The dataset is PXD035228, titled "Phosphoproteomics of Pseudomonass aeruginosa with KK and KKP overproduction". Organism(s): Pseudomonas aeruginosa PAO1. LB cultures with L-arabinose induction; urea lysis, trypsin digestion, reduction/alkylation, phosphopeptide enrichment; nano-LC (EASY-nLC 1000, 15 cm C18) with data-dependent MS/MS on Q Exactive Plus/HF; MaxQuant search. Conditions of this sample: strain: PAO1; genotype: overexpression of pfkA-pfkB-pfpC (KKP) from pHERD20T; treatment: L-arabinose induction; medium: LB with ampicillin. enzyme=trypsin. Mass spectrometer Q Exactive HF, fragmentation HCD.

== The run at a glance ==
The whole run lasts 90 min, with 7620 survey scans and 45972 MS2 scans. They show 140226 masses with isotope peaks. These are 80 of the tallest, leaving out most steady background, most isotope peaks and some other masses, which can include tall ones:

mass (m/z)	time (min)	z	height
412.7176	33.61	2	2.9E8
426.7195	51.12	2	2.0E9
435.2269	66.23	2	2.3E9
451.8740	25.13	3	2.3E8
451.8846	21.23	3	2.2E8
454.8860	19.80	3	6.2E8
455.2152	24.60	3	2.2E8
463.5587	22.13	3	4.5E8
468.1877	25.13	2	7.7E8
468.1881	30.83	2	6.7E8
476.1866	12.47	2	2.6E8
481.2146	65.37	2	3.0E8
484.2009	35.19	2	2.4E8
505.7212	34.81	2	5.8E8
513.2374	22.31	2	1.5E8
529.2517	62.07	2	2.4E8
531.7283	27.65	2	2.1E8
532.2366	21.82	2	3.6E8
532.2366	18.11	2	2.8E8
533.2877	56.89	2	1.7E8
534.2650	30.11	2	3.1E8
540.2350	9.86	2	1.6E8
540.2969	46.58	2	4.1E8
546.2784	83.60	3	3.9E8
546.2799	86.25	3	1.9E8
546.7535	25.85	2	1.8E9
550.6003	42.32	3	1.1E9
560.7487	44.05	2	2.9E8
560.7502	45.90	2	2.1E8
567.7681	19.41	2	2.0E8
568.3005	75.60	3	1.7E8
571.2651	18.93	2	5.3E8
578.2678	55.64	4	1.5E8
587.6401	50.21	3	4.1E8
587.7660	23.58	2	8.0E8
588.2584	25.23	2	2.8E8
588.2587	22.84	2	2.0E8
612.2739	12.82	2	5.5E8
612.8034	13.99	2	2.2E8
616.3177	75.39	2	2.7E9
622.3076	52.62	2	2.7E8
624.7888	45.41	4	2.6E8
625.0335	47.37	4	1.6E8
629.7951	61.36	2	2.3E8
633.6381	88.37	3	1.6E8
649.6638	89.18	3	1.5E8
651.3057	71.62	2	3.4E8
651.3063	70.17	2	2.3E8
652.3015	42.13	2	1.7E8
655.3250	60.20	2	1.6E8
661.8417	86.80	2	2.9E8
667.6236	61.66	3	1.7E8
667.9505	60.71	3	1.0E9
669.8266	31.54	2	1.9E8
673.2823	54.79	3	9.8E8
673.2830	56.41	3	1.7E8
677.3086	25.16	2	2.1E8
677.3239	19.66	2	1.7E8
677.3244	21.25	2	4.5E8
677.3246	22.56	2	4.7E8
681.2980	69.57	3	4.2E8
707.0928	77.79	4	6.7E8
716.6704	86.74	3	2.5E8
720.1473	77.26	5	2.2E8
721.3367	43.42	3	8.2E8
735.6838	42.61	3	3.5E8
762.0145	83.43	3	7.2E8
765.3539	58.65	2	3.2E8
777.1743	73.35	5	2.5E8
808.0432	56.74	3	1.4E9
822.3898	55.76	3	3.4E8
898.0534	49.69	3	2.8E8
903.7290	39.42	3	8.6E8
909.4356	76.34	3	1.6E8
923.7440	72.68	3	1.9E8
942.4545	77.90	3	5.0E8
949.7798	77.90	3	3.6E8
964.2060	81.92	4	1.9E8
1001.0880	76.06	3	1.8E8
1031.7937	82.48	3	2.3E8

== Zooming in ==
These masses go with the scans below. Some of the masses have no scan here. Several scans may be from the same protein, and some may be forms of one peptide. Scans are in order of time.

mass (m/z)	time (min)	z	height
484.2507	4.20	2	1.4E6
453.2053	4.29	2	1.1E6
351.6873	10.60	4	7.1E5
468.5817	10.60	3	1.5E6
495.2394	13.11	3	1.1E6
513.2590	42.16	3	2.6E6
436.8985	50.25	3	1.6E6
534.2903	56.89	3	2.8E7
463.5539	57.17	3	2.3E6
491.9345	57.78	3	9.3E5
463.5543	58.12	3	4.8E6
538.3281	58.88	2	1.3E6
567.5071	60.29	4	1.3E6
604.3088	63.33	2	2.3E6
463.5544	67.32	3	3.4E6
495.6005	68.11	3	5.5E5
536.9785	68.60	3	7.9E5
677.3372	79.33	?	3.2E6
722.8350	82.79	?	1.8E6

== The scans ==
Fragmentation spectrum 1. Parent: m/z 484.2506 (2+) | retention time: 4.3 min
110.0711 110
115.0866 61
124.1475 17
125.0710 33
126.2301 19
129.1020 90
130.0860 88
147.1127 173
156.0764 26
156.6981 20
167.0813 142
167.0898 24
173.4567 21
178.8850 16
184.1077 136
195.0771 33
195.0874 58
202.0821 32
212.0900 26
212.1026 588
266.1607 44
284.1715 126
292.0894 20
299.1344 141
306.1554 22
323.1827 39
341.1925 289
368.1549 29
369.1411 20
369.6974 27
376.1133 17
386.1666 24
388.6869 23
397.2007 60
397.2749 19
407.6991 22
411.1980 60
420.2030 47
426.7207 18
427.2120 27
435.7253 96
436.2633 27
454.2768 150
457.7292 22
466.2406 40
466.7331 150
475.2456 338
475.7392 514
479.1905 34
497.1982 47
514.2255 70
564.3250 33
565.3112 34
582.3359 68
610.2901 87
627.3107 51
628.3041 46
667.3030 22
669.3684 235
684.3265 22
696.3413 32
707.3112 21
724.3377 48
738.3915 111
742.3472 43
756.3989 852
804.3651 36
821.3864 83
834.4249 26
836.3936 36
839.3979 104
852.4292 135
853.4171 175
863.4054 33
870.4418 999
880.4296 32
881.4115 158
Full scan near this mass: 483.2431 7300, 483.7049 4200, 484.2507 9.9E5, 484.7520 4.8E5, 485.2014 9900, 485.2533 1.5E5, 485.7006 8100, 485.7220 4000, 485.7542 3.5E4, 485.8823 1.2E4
Ions assigned:
110.07,imm. H
129.10,y1-H2O
130.09,y1-NH3
147.11,y1
184.11,a2
195.08,b2-NH3
195.09,int(GH)
202.08,int(NS)
212.10,b2
266.16,y2-H2O
284.17,y2
299.13,b3
323.18,y3-H2O
341.19,y3
368.15,b4-H2O
369.14,b4-NH3
369.70,y7-H2O^2
386.17,b4
411.20,b8^2
426.72,y8-H2O^2
427.21,y8-NH3^2
435.73,y8^2
436.26,y4-H2O
454.28,y4
475.25,parent-H2O^2
475.74,parent-NH3^2
497.20,b5-NH3
514.23,b5
565.31,y5-NH3
582.34,y5
627.31,b6
667.30,b7-NH3
669.37,y6
684.33,b7
738.39,y7-H2O
756.40,y7
804.37,b8-NH3
821.39,b8
852.43,y8-H2O
853.42,y8-NH3
870.44,y8
Peptide call: PNSSQIGHK
Reliability: 0.99

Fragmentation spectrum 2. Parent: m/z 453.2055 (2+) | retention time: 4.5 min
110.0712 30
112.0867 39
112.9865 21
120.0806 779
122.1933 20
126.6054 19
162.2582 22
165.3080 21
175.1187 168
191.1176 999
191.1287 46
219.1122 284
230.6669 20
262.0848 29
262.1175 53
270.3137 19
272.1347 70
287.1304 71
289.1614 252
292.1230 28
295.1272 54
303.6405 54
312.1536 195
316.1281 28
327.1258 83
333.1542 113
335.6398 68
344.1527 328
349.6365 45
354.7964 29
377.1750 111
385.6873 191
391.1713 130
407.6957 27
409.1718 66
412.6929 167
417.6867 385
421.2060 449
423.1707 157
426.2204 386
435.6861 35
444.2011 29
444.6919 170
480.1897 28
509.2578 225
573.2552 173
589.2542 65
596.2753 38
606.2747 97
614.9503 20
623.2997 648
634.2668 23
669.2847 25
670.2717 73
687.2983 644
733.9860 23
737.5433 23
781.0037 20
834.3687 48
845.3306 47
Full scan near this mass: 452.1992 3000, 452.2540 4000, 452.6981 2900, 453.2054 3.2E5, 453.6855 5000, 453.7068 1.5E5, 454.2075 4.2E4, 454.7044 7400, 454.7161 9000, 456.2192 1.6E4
Ions assigned:
110.07,imm. H
112.09,imm. R-NH3
120.08,imm. F
175.12,y1
191.12,a2
219.11,b2
262.08,int(NM[Oxidation])
262.12,int(FN)
272.13,y2-NH3
287.13,y4^2
289.16,y2
312.15,y5-CH4SO^2
316.13,b3-NH3
333.15,b3
335.64,y5-NH3^2
344.15,y5^2
385.69,y6-CH4SO^2
409.17,y6-NH3^2
417.69,y6^2
421.21,parent-CH4SO^2
426.22,y3
444.20,parent-H2O^2
444.69,parent-NH3^2
480.19,b4
509.26,y4-CH4SO
573.26,y4
623.30,y5-CH4SO
670.27,y5-NH3
687.30,y5
834.37,y6
Peptide call: AFNM[Oxidation]HNR
Reliability: 0.99

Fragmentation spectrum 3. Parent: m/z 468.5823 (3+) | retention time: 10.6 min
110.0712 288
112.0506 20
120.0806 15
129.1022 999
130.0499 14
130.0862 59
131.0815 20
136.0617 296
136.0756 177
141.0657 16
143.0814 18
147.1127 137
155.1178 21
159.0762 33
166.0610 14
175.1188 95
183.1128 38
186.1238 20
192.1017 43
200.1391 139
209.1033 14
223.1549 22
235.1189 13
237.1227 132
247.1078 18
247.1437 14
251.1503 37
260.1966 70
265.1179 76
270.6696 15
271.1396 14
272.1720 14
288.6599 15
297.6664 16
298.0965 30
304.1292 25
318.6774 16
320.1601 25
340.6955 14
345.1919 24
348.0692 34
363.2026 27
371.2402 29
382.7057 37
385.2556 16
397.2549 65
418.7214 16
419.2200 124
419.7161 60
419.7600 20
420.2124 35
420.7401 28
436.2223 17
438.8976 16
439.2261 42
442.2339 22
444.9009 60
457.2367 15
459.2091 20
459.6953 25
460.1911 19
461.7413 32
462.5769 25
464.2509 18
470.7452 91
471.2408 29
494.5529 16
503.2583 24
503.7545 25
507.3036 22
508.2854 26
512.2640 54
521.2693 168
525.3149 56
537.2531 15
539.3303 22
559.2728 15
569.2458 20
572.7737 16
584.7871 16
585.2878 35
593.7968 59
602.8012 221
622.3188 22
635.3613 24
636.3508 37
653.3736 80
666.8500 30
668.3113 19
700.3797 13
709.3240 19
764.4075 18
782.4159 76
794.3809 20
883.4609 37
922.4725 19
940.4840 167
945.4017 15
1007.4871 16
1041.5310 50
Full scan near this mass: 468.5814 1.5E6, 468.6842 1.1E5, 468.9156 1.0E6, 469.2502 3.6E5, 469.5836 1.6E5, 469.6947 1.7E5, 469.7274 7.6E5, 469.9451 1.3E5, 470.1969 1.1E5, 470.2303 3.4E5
Ions assigned:
110.07,imm. H
129.10,y1-H2O
130.09,y1-NH3
131.08,int(TG-CO)
136.08,imm. Y
141.07,int(TG-H2O)
147.11,y1
159.08,int(TG)
183.11,b2-NH3
200.14,b2
223.15,int(HL-CO)
237.12,int(YT-CO)
247.11,int(YT-H2O)
251.15,int(HL)
260.20,y2
265.12,int(YT)
318.68,y5-NH3^2
345.19,b3-H2O
363.20,b3
382.71,y6-H2O^2
397.25,y3
442.23,y7^2
444.90,y11^3
461.74,y8-H2O^2
462.58,parent-H2O^3
464.25,b4
470.75,y8^2
503.26,b5-H2O
507.30,y4-H2O
508.29,y4-NH3
512.26,y9-H2O^2
521.27,b5
525.31,y4
572.77,b10^2
593.80,y10-H2O^2
602.80,y10^2
622.32,b6
636.35,y5-NH3
653.37,y5
666.85,y11^2
764.41,y6-H2O
782.42,y6
883.46,y7
922.47,y8-H2O
940.48,y8
1007.49,b9
1041.53,y9
Peptide call: AKYTGTEQQHLK
Reliability: 0.99

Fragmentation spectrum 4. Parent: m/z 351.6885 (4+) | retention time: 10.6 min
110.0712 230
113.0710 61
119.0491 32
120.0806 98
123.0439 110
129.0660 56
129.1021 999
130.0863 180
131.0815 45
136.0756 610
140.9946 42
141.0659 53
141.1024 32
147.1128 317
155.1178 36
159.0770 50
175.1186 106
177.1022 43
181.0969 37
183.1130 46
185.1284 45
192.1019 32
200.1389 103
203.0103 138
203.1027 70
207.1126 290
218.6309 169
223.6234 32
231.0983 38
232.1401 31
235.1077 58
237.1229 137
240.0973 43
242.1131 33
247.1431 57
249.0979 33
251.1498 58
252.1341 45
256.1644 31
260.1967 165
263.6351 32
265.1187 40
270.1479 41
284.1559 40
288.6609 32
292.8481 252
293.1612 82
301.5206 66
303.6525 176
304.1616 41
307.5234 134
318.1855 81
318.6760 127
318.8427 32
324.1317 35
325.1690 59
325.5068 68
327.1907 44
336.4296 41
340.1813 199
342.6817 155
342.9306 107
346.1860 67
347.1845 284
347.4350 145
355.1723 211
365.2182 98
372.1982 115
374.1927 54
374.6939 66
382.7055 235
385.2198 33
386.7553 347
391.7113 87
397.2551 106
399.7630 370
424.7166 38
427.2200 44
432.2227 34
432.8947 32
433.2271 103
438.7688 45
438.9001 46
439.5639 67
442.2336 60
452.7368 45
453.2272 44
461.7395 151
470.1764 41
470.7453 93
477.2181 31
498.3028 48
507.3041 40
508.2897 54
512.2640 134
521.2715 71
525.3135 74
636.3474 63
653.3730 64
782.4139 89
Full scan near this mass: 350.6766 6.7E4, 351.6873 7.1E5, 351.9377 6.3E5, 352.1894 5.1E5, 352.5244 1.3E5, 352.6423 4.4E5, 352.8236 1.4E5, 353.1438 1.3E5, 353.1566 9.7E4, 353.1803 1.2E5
Same neutral mass as scan 3, at another charge and at about the same time. Shared peaks include scan 3's y1, y2, y3, y4, y5, y6, y7^2 and y8^2.
Ions assigned:
110.07,imm. H
129.10,y1-H2O
130.09,y1-NH3
136.08,imm. Y
147.11,y1
183.11,b2-NH3
200.14,b2
223.62,b4-H2O^2
252.13,b5-H2O^2
260.20,y2
318.68,y5-NH3^2
327.19,y5^2
347.18,parent-H2O^4
347.44,parent-H2O^4 M+1
382.71,y6-H2O^2
391.71,y6^2
397.26,y3
433.23,y7-H2O^2
442.23,y7^2
461.74,y8-H2O^2
470.75,y8^2
507.30,y4-H2O
508.29,y4-NH3
512.26,y9-H2O^2
521.27,b5
525.31,y4
636.35,y5-NH3
653.37,y5
782.41,y6
Peptide call: AKYTGTEQQHLK
Reliability: 0.99

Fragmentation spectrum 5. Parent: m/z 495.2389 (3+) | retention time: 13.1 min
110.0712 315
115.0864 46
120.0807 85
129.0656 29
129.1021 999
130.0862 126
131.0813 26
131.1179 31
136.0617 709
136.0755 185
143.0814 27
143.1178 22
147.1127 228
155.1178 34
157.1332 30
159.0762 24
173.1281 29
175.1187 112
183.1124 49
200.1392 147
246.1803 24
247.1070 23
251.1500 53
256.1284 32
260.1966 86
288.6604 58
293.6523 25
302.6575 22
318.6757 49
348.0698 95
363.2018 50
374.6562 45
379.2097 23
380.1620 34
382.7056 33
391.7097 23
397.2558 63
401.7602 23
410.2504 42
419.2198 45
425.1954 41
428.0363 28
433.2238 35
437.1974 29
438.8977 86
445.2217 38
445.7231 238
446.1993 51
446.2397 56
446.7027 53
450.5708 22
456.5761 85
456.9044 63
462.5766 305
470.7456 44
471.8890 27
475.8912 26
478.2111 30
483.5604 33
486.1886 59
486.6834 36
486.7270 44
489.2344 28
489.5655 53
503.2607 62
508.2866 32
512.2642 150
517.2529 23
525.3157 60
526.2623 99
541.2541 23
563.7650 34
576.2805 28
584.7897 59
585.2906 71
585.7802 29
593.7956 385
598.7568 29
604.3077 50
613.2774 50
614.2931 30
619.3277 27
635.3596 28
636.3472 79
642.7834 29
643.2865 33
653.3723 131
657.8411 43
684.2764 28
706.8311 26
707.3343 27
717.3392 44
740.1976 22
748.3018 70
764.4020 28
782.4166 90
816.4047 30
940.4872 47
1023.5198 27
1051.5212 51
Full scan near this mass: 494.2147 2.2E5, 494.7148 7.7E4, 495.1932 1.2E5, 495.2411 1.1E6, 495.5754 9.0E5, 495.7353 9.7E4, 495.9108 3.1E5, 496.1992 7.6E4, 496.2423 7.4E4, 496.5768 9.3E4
Compared with scan 3, this peptide measures about 79.97 Da heavier. Recurring here: scan 3's y1, y2, y3, y4, y5, y6, y8 and y8^2. Shifted by that mass, divided by the ion's charge: that scan's y10^2 to 642.78, y11^2 to 706.83.
Ions assigned:
110.07,imm. H
129.10,y1-H2O
130.09,y1-NH3
131.08,int(GT-CO)
136.08,imm. Y
147.11,y1
159.08,int(GT)
183.11,b2-NH3
200.14,b2
251.15,int(HL)
260.20,y2
302.66,b6-H3PO4^2
318.68,y5-NH3^2
363.20,b3
379.21,int(QHL)
382.71,y6-H2O^2
391.71,y6^2
397.26,y3
446.24,b4-H3PO4
462.58,parent-H3PO4^3
470.75,y8^2
489.23,parent-H2O^3
489.57,parent-NH3^3
503.26,b5-H3PO4
508.29,y4-NH3
512.26,y9-H3PO4^2
525.32,y4
563.77,b10-H3PO4^2
593.80,y10-H3PO4^2
604.31,b6-H3PO4
636.35,y5-NH3
642.78,y10^2
643.29,y10^2 M+1
653.37,y5
657.84,y11-H3PO4^2
684.28,b6-H2O
706.83,y11^2
707.33,y11^2 M+1
764.40,y6-H2O
782.42,y6
940.49,y8
1023.52,y9-H3PO4
Peptide call: AKYT[Phospho]GTEQQHLK
Reliability: 0.99

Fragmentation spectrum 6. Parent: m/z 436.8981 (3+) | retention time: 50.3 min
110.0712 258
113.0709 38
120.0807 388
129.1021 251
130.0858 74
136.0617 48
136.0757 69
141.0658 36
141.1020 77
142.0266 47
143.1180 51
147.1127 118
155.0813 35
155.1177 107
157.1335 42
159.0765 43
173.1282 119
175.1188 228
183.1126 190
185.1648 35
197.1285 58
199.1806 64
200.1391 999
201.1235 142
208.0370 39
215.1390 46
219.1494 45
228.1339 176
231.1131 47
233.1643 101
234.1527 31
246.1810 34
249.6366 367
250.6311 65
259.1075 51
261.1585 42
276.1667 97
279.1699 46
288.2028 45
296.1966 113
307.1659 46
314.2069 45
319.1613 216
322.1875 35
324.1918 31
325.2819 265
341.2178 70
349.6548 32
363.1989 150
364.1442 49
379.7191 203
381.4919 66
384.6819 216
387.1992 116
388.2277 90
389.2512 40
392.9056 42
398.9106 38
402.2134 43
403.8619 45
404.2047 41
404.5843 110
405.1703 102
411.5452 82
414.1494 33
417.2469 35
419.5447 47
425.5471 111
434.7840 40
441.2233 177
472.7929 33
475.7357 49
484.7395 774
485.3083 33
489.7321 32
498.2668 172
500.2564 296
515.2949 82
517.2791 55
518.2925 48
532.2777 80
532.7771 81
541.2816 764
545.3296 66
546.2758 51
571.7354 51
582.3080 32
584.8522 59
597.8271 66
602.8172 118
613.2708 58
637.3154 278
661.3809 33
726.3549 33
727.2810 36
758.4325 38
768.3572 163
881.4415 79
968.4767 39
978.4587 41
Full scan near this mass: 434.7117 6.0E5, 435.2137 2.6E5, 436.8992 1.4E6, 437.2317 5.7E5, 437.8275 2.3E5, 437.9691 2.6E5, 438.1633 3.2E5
Ions assigned:
110.07,imm. H
173.13,int(LS-CO)
175.12,y1
183.11,int(LS-H2O)
200.14,a2
201.12,int(LS)
228.13,b2
250.63,y4^2
276.17,y2
296.20,int(LLS-H2O)
314.21,int(LLS)
319.16,y5^2
324.19,b3-NH3
341.22,b3
363.20,y3
384.68,y6^2
441.22,y7^2
475.74,y8-H2O^2
484.74,y8^2
500.26,y4
532.28,y9-H2O^2
532.78,y9-H2O^2 M+1
541.28,y9^2
597.83,y10^2
637.32,y5
768.36,y6
881.44,y7
968.48,y8
Peptide call: NLLSLMHHSTR
Reliability: 0.99

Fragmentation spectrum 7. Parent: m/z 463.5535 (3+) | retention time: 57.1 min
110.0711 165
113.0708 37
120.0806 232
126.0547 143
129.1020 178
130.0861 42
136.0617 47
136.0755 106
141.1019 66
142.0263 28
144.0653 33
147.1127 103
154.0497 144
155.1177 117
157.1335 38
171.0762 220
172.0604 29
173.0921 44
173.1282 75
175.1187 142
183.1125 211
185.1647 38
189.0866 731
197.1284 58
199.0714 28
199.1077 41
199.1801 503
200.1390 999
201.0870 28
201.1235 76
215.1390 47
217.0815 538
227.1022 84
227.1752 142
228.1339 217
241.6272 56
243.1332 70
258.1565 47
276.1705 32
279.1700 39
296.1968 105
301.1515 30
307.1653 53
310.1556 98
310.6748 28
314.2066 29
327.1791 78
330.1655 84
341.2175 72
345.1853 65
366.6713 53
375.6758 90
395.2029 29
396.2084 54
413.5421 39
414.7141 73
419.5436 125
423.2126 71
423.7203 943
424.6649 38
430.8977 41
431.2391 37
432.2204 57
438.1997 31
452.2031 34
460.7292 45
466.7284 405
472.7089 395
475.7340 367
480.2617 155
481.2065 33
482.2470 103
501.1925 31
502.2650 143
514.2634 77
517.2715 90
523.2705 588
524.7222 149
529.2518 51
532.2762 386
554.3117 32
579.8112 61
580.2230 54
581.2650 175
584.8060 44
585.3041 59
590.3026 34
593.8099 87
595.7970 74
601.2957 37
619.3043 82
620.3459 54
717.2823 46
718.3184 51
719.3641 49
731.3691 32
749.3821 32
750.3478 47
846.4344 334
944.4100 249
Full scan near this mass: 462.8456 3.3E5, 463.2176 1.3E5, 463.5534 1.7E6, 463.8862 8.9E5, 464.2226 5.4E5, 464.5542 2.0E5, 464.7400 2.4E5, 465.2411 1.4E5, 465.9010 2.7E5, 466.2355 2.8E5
Compared with scan 6, this peptide measures about 79.97 Da heavier. Shared peaks include scan 6's b2, b3 and y1. Shifted by that mass, divided by the ion's charge: scan 6's y4 to 580.22, y5 to 717.28, y6^2 to 424.66, y7^2 to 481.21, y8^2 to 524.72.
Ions assigned:
110.07,imm. H
175.12,y1
200.14,a2
228.13,b2
241.63,y4-H3PO4^2
258.16,y2-H3PO4
296.20,int(LLS-H2O)
310.16,y5-H3PO4^2
314.21,int(LLS)
341.22,b3
345.19,y3-H3PO4
375.68,y6-H3PO4^2
424.66,y6^2
430.90,parent-H3PO4^3
432.22,y7-H3PO4^2
475.73,y8-H3PO4^2
481.21,y7^2
482.25,y4-H3PO4
524.72,y8^2
532.28,y9-H3PO4^2
580.22,y4
581.27,y9^2
619.30,y5-H3PO4
717.28,y5
750.35,y6-H3PO4
Peptide call: NLLSLMHHST[Phospho]R
Reliability: 0.75
Next best: NLLSLMHHS[Phospho]TR 0.20

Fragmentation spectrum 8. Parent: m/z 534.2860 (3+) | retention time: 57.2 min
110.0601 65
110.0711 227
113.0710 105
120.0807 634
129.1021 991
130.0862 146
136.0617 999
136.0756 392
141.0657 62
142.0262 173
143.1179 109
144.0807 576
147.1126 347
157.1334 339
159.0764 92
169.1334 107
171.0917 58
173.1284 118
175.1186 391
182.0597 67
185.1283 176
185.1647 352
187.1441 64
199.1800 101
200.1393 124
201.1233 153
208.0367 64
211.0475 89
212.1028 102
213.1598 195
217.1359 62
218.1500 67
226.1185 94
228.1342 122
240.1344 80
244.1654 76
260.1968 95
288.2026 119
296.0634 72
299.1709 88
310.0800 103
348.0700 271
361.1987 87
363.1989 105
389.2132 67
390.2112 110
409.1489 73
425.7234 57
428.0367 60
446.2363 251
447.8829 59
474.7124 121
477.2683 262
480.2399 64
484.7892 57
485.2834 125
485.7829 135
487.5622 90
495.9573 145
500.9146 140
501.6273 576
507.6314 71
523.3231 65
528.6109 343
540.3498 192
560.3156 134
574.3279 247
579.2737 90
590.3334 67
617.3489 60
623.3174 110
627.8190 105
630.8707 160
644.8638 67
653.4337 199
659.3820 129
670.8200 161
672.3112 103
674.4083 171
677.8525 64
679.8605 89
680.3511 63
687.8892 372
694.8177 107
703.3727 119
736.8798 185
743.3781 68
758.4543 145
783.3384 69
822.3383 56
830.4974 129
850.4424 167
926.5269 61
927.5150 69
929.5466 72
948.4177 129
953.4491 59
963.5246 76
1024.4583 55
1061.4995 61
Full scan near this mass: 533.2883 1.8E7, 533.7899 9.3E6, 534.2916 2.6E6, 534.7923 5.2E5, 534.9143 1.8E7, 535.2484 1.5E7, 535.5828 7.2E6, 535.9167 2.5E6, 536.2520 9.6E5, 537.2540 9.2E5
Ions assigned:
113.07,b2-H2O^2
120.08,imm. F
175.12,y1
226.12,b2-NH3
299.17,int(NIA)
363.20,y3
425.72,y7-H3PO4^2
446.24,y4-H3PO4
474.71,y7^2
501.63,parent-H3PO4^3
523.32,b5-NH3
528.61,parent-NH3^3
540.35,b5
574.33,y5-H3PO4
623.32,y10^2
630.87,y11-H3PO4^2
653.43,b6
672.31,y5
679.86,y11^2
687.89,y12-H3PO4^2
703.37,y6-H3PO4
736.88,y12^2
783.34,y6-H2O
850.44,y7-H3PO4
929.55,b8
948.42,y7
963.52,y8-H3PO4
1061.50,y8
Peptide call: KNIALIFEKT[Phospho]STR
Reliability: 0.90

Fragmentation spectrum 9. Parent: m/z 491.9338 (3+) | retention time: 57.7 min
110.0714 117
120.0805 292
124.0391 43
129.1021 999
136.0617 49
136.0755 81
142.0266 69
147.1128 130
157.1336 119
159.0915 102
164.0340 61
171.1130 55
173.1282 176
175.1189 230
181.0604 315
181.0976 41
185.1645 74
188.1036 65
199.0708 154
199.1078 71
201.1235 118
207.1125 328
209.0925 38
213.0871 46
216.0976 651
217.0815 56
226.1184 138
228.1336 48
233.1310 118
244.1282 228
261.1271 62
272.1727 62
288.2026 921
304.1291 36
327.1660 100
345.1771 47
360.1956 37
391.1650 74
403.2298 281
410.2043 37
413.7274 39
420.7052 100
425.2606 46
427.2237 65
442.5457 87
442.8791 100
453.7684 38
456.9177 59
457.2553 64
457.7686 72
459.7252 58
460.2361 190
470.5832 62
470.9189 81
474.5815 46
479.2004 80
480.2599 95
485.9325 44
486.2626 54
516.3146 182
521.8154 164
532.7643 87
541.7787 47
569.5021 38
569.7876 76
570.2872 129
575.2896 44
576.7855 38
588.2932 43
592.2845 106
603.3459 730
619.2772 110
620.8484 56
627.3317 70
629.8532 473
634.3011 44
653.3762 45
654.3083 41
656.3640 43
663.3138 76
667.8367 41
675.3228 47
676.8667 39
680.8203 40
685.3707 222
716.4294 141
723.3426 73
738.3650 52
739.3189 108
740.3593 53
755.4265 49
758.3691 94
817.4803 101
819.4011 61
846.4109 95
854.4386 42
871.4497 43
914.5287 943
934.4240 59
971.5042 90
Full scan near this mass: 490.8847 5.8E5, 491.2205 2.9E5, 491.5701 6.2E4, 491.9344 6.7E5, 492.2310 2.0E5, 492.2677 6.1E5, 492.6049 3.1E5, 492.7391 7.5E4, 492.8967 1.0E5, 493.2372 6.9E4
Ions assigned:
171.11,int(PT-CO)
173.13,int(LS-CO)
175.12,y1
181.10,int(PT-H2O)
188.10,a2
199.07,b2-NH3
199.11,int(PT)
201.12,int(LS)
216.10,b2
217.08,int(TD)
244.13,int(DK)
288.20,y2
327.17,int(TDK-H2O)
345.18,int(TDK)
403.23,y3
427.22,b8-H2O^2
457.77,y8^2
485.93,parent-H2O^3
486.26,parent-NH3^3
516.31,y4
521.82,y9^2
603.35,y5
620.85,y11-H2O^2
627.33,int(PTLSLD)
629.85,y11^2
685.37,y12-NH3^2
716.43,y6
740.36,b7-H2O
758.37,b7
817.48,y7
871.45,b8
914.53,y8
Peptide call: SQTDKPTLSLDLR
Reliability: 0.99

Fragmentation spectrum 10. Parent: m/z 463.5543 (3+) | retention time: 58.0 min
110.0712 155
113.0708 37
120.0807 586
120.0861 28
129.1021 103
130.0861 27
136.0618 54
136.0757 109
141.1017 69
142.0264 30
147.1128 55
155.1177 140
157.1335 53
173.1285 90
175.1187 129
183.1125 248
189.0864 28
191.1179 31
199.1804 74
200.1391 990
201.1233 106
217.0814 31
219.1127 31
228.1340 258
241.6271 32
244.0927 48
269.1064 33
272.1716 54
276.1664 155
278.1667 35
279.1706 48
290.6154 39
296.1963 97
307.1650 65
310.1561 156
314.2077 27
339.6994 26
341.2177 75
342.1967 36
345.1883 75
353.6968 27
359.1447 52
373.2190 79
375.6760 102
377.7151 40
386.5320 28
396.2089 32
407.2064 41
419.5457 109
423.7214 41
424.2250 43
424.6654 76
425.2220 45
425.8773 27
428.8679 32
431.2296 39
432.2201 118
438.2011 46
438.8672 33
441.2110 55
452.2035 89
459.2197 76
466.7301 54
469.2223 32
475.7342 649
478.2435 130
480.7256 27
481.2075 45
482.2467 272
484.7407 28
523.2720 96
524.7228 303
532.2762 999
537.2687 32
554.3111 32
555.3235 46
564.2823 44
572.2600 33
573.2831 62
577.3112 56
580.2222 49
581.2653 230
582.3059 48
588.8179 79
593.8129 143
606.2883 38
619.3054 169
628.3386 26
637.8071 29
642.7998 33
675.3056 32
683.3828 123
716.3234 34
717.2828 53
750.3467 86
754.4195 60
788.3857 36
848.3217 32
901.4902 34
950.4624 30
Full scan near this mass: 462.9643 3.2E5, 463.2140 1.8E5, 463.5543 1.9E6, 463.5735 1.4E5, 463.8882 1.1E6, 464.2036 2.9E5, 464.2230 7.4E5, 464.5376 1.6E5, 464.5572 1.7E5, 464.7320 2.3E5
Against scan 6, this peptide measures about 79.97 Da heavier. Recurring here: scan 6's b2, b3, y1 and y2. Moved by the same mass, divided by the ion's charge: that scan's y4 to 580.22, y4^2 to 290.62, y5 to 717.28, y5^2 to 359.14, y6 to 848.32.
Ions assigned:
110.07,imm. H
173.13,int(LS-CO)
175.12,y1
183.11,int(LS-H2O)
200.14,a2
201.12,int(LS)
228.13,b2
241.63,y4-H3PO4^2
269.11,int(MH)
276.17,y2
290.62,y4^2
296.20,int(LLS-H2O)
310.16,y5-H3PO4^2
314.21,int(LLS)
341.22,b3
345.19,y3-H3PO4
359.14,y5^2
375.68,y6-H3PO4^2
424.67,y6^2
432.22,y7-H3PO4^2
469.22,int(SLMH)
475.73,y8-H3PO4^2
481.21,y7^2
482.25,y4-H3PO4
524.72,y8^2
532.28,y9-H3PO4^2
572.26,y9-H2O^2
580.22,y4
581.27,y9^2
588.82,y10-H3PO4^2
619.31,y5-H3PO4
637.81,y10^2
717.28,y5
750.35,y6-H3PO4
848.32,y6
950.46,y8-H3PO4
Peptide call: NLLSLMHHS[Phospho]TR
Reliability: 0.95

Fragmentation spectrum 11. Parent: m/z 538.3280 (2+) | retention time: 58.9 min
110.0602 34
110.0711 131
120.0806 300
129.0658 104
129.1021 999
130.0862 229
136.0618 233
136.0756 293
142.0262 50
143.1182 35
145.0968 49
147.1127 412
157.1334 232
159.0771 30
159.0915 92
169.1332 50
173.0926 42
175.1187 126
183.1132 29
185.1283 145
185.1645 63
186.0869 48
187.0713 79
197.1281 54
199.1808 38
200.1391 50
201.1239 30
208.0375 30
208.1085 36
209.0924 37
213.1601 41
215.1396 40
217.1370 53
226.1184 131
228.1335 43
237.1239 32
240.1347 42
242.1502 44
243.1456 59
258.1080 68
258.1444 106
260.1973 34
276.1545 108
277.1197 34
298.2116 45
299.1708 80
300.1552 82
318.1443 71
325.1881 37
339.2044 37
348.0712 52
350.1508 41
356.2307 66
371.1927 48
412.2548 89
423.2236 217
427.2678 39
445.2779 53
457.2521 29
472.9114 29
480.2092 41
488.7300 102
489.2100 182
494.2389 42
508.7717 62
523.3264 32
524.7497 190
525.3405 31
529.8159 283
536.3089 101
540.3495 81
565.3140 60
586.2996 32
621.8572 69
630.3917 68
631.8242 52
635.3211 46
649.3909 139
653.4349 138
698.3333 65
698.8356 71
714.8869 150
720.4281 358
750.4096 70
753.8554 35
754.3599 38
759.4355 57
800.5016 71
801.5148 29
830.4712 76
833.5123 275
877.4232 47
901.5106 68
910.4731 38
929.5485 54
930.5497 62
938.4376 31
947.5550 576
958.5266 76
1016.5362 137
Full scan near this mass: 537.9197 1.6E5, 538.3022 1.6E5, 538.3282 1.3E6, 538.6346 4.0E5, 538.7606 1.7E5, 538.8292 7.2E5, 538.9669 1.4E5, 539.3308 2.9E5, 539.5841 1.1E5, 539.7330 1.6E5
Compared with scan 8, this peptide measures about 525.19 Da lighter. Shared peaks include scan 8's b5, b6 and b8. Moved by the same mass: that scan's y5 to 147.11 (y1 here), y7 to 423.22 (y3 here), y8 to 536.31 (y4 here).
Ions assigned:
120.08,imm. F
129.10,y1-H2O
130.09,y1-NH3
147.11,y1
226.12,b2-NH3
243.15,b2
258.14,y2-H2O
276.15,y2
298.21,int(IAL)
299.17,int(NIA)
339.20,b3-NH3
356.23,b3
412.25,int(NIAL)
423.22,y3
427.27,b4
523.33,b5-NH3
529.82,parent-NH3^2
536.31,y4
540.35,b5
649.39,y5
653.43,b6
720.43,y6
800.50,b7
833.51,y7
929.55,b8
930.55,b8 M+1
947.56,y8
Peptide call: KNIALIFEK
Reliability: 0.99
Probable co-eluting peptide: LAGELLDAAEGKGAAVK (3+, m/z 538.30): b2 185.13, b3 242.15, b4 371.19, y5 445.28, y7 630.39, y8 759.44, y9 830.47, y10 901.51, y11 1016.54

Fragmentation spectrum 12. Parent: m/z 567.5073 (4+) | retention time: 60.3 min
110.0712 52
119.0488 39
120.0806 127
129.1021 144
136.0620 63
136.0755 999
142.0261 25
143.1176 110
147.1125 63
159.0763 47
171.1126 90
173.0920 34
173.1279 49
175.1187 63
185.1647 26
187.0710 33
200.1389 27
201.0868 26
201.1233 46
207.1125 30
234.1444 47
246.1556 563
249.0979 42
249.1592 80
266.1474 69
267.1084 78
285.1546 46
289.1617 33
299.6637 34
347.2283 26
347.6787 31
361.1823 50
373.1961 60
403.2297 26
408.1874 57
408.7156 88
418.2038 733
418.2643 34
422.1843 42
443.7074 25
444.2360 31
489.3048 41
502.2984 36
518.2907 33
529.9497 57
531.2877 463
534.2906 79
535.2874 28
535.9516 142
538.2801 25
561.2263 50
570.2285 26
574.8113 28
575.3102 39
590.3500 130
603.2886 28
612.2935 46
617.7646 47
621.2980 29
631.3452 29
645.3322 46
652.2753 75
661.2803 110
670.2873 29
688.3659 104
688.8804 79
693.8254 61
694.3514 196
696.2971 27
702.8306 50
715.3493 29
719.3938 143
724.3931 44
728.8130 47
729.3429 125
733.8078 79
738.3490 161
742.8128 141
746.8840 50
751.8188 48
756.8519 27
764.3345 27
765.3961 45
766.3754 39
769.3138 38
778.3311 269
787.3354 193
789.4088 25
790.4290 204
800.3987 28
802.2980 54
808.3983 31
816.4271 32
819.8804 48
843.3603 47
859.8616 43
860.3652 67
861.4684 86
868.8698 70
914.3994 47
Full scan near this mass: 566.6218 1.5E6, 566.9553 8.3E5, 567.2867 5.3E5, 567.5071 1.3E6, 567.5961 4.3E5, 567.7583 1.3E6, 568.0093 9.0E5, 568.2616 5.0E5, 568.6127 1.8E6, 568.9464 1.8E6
Ions assigned:
110.07,imm. H
136.08,imm. Y
143.12,int(LG-CO)
159.08,int(DA-CO)
171.11,int(LG)
173.13,int(IS-CO)
175.12,y1
187.07,int(DA)
201.12,int(IS)
246.16,y2
249.10,b2-H2O
266.15,y5^2
267.11,b2
347.68,y6^2
361.18,y3
418.20,y4
531.29,y5
561.23,b9-H2O^2
570.23,b9^2
617.76,b10-H2O^2
621.30,b11-H3PO4^2
661.28,b11-H2O^2
670.29,b11^2
694.35,y6
702.83,b12-H3PO4^2
738.35,b13-H3PO4^2
742.81,b12-H2O^2
751.82,b12^2
778.33,b13-H2O^2
787.34,b13^2
819.88,b14-H3PO4^2
859.86,b14-H2O^2
860.37,b14-H2O^2 M+1
868.87,b14^2
Peptide call: EHS[Phospho]DKPLHDISYAYLGDAR
Reliability: 0.85
Next best: EHSDKPLHDIS[Phospho]YAYLGDAR 0.10

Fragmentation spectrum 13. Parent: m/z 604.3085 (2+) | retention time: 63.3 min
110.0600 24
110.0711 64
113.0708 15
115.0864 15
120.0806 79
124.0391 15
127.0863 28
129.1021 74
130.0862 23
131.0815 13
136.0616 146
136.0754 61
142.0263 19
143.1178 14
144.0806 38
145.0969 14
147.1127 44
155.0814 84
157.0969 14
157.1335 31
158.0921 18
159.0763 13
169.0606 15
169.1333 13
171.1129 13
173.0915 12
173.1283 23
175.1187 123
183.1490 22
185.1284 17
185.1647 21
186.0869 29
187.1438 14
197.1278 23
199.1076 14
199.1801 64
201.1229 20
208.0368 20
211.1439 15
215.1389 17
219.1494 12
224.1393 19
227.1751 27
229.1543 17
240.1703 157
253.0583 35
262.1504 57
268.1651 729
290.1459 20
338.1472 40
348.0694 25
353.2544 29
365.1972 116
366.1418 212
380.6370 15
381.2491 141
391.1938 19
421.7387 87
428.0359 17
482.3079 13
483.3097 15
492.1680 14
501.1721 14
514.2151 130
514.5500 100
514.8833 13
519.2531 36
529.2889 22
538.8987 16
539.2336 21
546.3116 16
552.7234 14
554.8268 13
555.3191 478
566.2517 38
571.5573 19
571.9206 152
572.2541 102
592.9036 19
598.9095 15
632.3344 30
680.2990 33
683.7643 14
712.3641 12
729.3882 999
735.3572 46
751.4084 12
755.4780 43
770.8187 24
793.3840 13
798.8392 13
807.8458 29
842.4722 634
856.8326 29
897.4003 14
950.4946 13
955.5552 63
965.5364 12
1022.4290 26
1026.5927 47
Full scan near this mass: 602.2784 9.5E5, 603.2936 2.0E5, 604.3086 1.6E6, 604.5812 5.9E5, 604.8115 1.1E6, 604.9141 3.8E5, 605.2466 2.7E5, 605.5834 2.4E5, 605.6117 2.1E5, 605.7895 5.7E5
Ions assigned:
155.08,b2-H3PO4
157.13,int(AI-CO)
158.09,y1-NH3
175.12,y1
183.15,int(LP-CO)
185.13,int(AI)
199.18,int(IL-CO)
211.14,int(LP)
227.18,int(IL)
253.06,b2
262.15,y2
268.17,b3-H3PO4
338.15,a3
365.20,y6^2
366.14,b3
381.25,b4-H3PO4
391.19,y3
421.74,y7^2
519.25,y4
555.32,parent-H3PO4^2
632.33,y5
712.36,y6-NH3
729.39,y6
842.47,y7
955.56,y8
1026.59,y9
Peptide call: T[Phospho]AILPIQESR
Reliability: 0.99

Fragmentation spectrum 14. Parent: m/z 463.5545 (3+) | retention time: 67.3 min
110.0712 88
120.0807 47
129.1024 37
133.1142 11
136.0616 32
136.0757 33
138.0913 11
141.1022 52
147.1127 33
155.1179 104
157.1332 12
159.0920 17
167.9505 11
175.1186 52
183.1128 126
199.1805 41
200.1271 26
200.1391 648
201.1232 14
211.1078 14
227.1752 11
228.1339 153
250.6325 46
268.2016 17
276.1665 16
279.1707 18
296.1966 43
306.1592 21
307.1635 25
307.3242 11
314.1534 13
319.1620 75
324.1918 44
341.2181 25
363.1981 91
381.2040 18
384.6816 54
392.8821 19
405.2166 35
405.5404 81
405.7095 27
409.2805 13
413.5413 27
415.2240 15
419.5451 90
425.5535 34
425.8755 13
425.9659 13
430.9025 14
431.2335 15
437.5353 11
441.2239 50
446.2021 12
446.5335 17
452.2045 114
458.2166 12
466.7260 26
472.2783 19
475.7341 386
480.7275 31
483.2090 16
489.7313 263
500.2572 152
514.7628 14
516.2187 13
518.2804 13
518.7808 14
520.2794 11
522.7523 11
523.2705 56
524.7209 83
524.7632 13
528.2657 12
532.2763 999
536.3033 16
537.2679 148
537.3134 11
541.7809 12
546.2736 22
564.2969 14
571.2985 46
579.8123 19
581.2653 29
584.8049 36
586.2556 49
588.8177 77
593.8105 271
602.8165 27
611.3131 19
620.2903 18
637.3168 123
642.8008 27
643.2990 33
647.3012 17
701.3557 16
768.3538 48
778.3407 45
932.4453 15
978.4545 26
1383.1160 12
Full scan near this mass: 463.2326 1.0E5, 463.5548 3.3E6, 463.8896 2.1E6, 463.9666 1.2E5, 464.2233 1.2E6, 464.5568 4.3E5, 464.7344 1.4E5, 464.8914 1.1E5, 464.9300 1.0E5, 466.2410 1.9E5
Same precursor as scan 10, but 9 min later. A modification may sit on another residue here, which would move the fragments between the two sites. The peaks in common include that scan's b2, b3, y1, y2, y8^2 and y9^2.
Ions assigned:
110.07,imm. H
175.12,y1
199.18,int(LL-CO)
200.14,a2
211.11,b2-NH3
227.18,int(LL)
228.13,b2
250.63,y4^2
276.17,y2
319.16,y5^2
324.19,b3-NH3
341.22,b3
363.20,y3
384.68,y6^2
441.22,y7^2
475.73,y8-H3PO4^2
500.26,y4
524.72,y8^2
532.28,y9-H3PO4^2
581.27,y9^2
588.82,y10-H3PO4^2
620.29,y5-NH3
637.32,y5
768.35,y6
Peptide call: NLLS[Phospho]LMHHSTR
Reliability: 0.99

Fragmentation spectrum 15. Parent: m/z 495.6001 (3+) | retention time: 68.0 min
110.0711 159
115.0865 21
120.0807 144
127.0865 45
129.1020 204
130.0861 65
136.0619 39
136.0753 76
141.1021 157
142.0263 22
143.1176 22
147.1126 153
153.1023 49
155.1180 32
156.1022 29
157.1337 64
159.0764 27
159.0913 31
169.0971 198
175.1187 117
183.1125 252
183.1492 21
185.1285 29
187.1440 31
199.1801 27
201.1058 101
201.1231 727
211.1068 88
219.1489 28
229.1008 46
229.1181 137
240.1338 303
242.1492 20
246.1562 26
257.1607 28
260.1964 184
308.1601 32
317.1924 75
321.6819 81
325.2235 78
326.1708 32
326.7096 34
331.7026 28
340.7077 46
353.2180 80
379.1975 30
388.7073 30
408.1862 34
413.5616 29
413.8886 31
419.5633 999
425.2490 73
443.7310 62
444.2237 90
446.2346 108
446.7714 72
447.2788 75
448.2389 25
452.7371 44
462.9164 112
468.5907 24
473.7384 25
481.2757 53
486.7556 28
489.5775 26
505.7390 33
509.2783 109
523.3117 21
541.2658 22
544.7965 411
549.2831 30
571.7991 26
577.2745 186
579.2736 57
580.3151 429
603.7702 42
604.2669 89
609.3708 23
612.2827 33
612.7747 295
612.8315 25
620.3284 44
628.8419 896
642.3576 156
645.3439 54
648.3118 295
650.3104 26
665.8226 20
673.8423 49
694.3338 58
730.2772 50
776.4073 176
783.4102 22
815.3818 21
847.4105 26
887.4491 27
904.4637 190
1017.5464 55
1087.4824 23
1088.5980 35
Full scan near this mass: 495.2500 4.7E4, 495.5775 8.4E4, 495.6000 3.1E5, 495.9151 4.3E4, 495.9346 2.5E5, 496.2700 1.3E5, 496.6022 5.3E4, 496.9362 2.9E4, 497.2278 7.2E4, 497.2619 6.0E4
Ions assigned:
141.10,int(PA-CO)
157.13,int(AI-CO)
169.10,int(PA)
175.12,y1
185.13,int(AI)
201.12,a2
211.11,b2-H2O
229.12,b2
240.13,int(PAA)
242.15,int(IQ)
246.16,y2
257.16,int(QK)
308.16,b3-H2O
317.19,y3
326.17,b3
353.22,int(PAAI)
379.20,b4-H2O
388.71,y7^2
419.56,y12^3
443.73,y8-H2O^2
444.22,y8-NH3^2
446.23,y4
452.74,y8^2
481.28,int(PAAIQ)
509.28,y9^2
544.80,y10^2
571.80,y11-NH3^2
577.27,y5
580.32,y11^2
609.37,int(PAAIQK)
620.33,b12^2
628.84,y12^2
648.31,y6
776.41,y7
904.46,y8
1017.55,y9
Peptide call: EVPAAIQKAMEAAR
Reliability: 0.99

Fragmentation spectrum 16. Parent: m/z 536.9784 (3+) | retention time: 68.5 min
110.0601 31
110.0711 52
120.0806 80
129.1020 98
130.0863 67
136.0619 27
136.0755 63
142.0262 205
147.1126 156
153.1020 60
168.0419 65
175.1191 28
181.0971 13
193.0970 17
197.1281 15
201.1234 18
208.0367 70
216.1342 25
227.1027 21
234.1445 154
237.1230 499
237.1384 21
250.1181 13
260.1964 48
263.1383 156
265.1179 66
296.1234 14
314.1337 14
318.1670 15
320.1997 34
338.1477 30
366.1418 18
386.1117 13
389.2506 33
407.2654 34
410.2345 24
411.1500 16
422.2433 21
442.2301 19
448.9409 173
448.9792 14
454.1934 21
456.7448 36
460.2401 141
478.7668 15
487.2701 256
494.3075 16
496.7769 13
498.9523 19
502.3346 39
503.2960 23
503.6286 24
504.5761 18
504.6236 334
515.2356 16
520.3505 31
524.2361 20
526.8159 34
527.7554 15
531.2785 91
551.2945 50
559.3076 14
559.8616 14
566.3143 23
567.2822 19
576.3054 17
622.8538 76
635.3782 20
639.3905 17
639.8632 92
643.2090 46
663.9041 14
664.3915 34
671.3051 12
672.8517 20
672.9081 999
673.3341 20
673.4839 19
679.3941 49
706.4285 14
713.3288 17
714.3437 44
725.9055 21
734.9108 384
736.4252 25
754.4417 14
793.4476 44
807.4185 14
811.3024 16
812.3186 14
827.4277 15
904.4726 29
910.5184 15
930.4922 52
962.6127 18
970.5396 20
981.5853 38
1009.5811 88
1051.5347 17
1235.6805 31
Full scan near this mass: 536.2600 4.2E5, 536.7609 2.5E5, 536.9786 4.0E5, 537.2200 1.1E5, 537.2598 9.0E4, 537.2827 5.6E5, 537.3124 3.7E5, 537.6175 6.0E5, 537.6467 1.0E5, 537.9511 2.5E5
Ions assigned:
110.07,imm. H
136.08,imm. Y
175.12,y1
237.12,a2
265.12,b2
320.20,y5^2
389.25,y3
448.94,y11^3
502.33,y4
503.30,y12^3
503.63,y12^3 M+1
559.86,y9^2
639.39,y5
663.90,y11-H2O^2
664.39,y11-NH3^2
672.91,y11^2
706.43,int(PERPLL)
754.44,y12^2
962.61,y8
970.54,b8
Peptide call: TYPERPLLHLLTR
Reliability: 0.99

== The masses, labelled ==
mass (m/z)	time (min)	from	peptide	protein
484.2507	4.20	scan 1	PNSSQIGHK	arcB
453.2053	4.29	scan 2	AFNM[Oxidation]HNR	arcB
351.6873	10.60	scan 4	AKYTGTEQQHLK	arcB
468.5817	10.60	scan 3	AKYTGTEQQHLK	arcB
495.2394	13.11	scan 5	AKYT[Phospho]GTEQQHLK	arcB
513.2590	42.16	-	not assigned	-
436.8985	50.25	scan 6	NLLSLMHHSTR	arcB
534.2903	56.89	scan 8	KNIALIFEKT[Phospho]STR	arcB
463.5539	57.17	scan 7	NLLSLMHHST[Phospho]R (site uncertain)	arcB
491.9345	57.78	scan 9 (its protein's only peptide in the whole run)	SQTDKPTLSLDLR	UPF0033 domain-containing protein (Q9HXZ8) (rests on one peptide)
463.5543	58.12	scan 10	NLLSLMHHS[Phospho]TR	arcB
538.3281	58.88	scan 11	KNIALIFEK	arcB
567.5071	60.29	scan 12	EHS[Phospho]DKPLHDISYAYLGDAR (site uncertain)	arcB
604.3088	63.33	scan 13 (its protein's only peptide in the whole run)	T[Phospho]AILPIQESR	Short-chain fatty acid transporter (Q9I2A7) (rests on one peptide)
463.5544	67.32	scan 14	NLLS[Phospho]LMHHSTR	arcB
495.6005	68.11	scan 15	EVPAAIQKAMEAAR	rpsE
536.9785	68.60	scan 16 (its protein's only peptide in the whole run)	TYPERPLLHLLTR	sstT (rests on one peptide)
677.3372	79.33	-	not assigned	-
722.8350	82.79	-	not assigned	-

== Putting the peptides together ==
- Scans 1, 2, 3, 4, 5, 6, 7, 8, 10, 11, 12 and 14: 7 peptides of Ornithine carbamoyltransferase, catabolic (arcB, P08308). These scans cover residues 2-19, 34-45, 47-59, 80-88 and 148-166 of its 336 residues.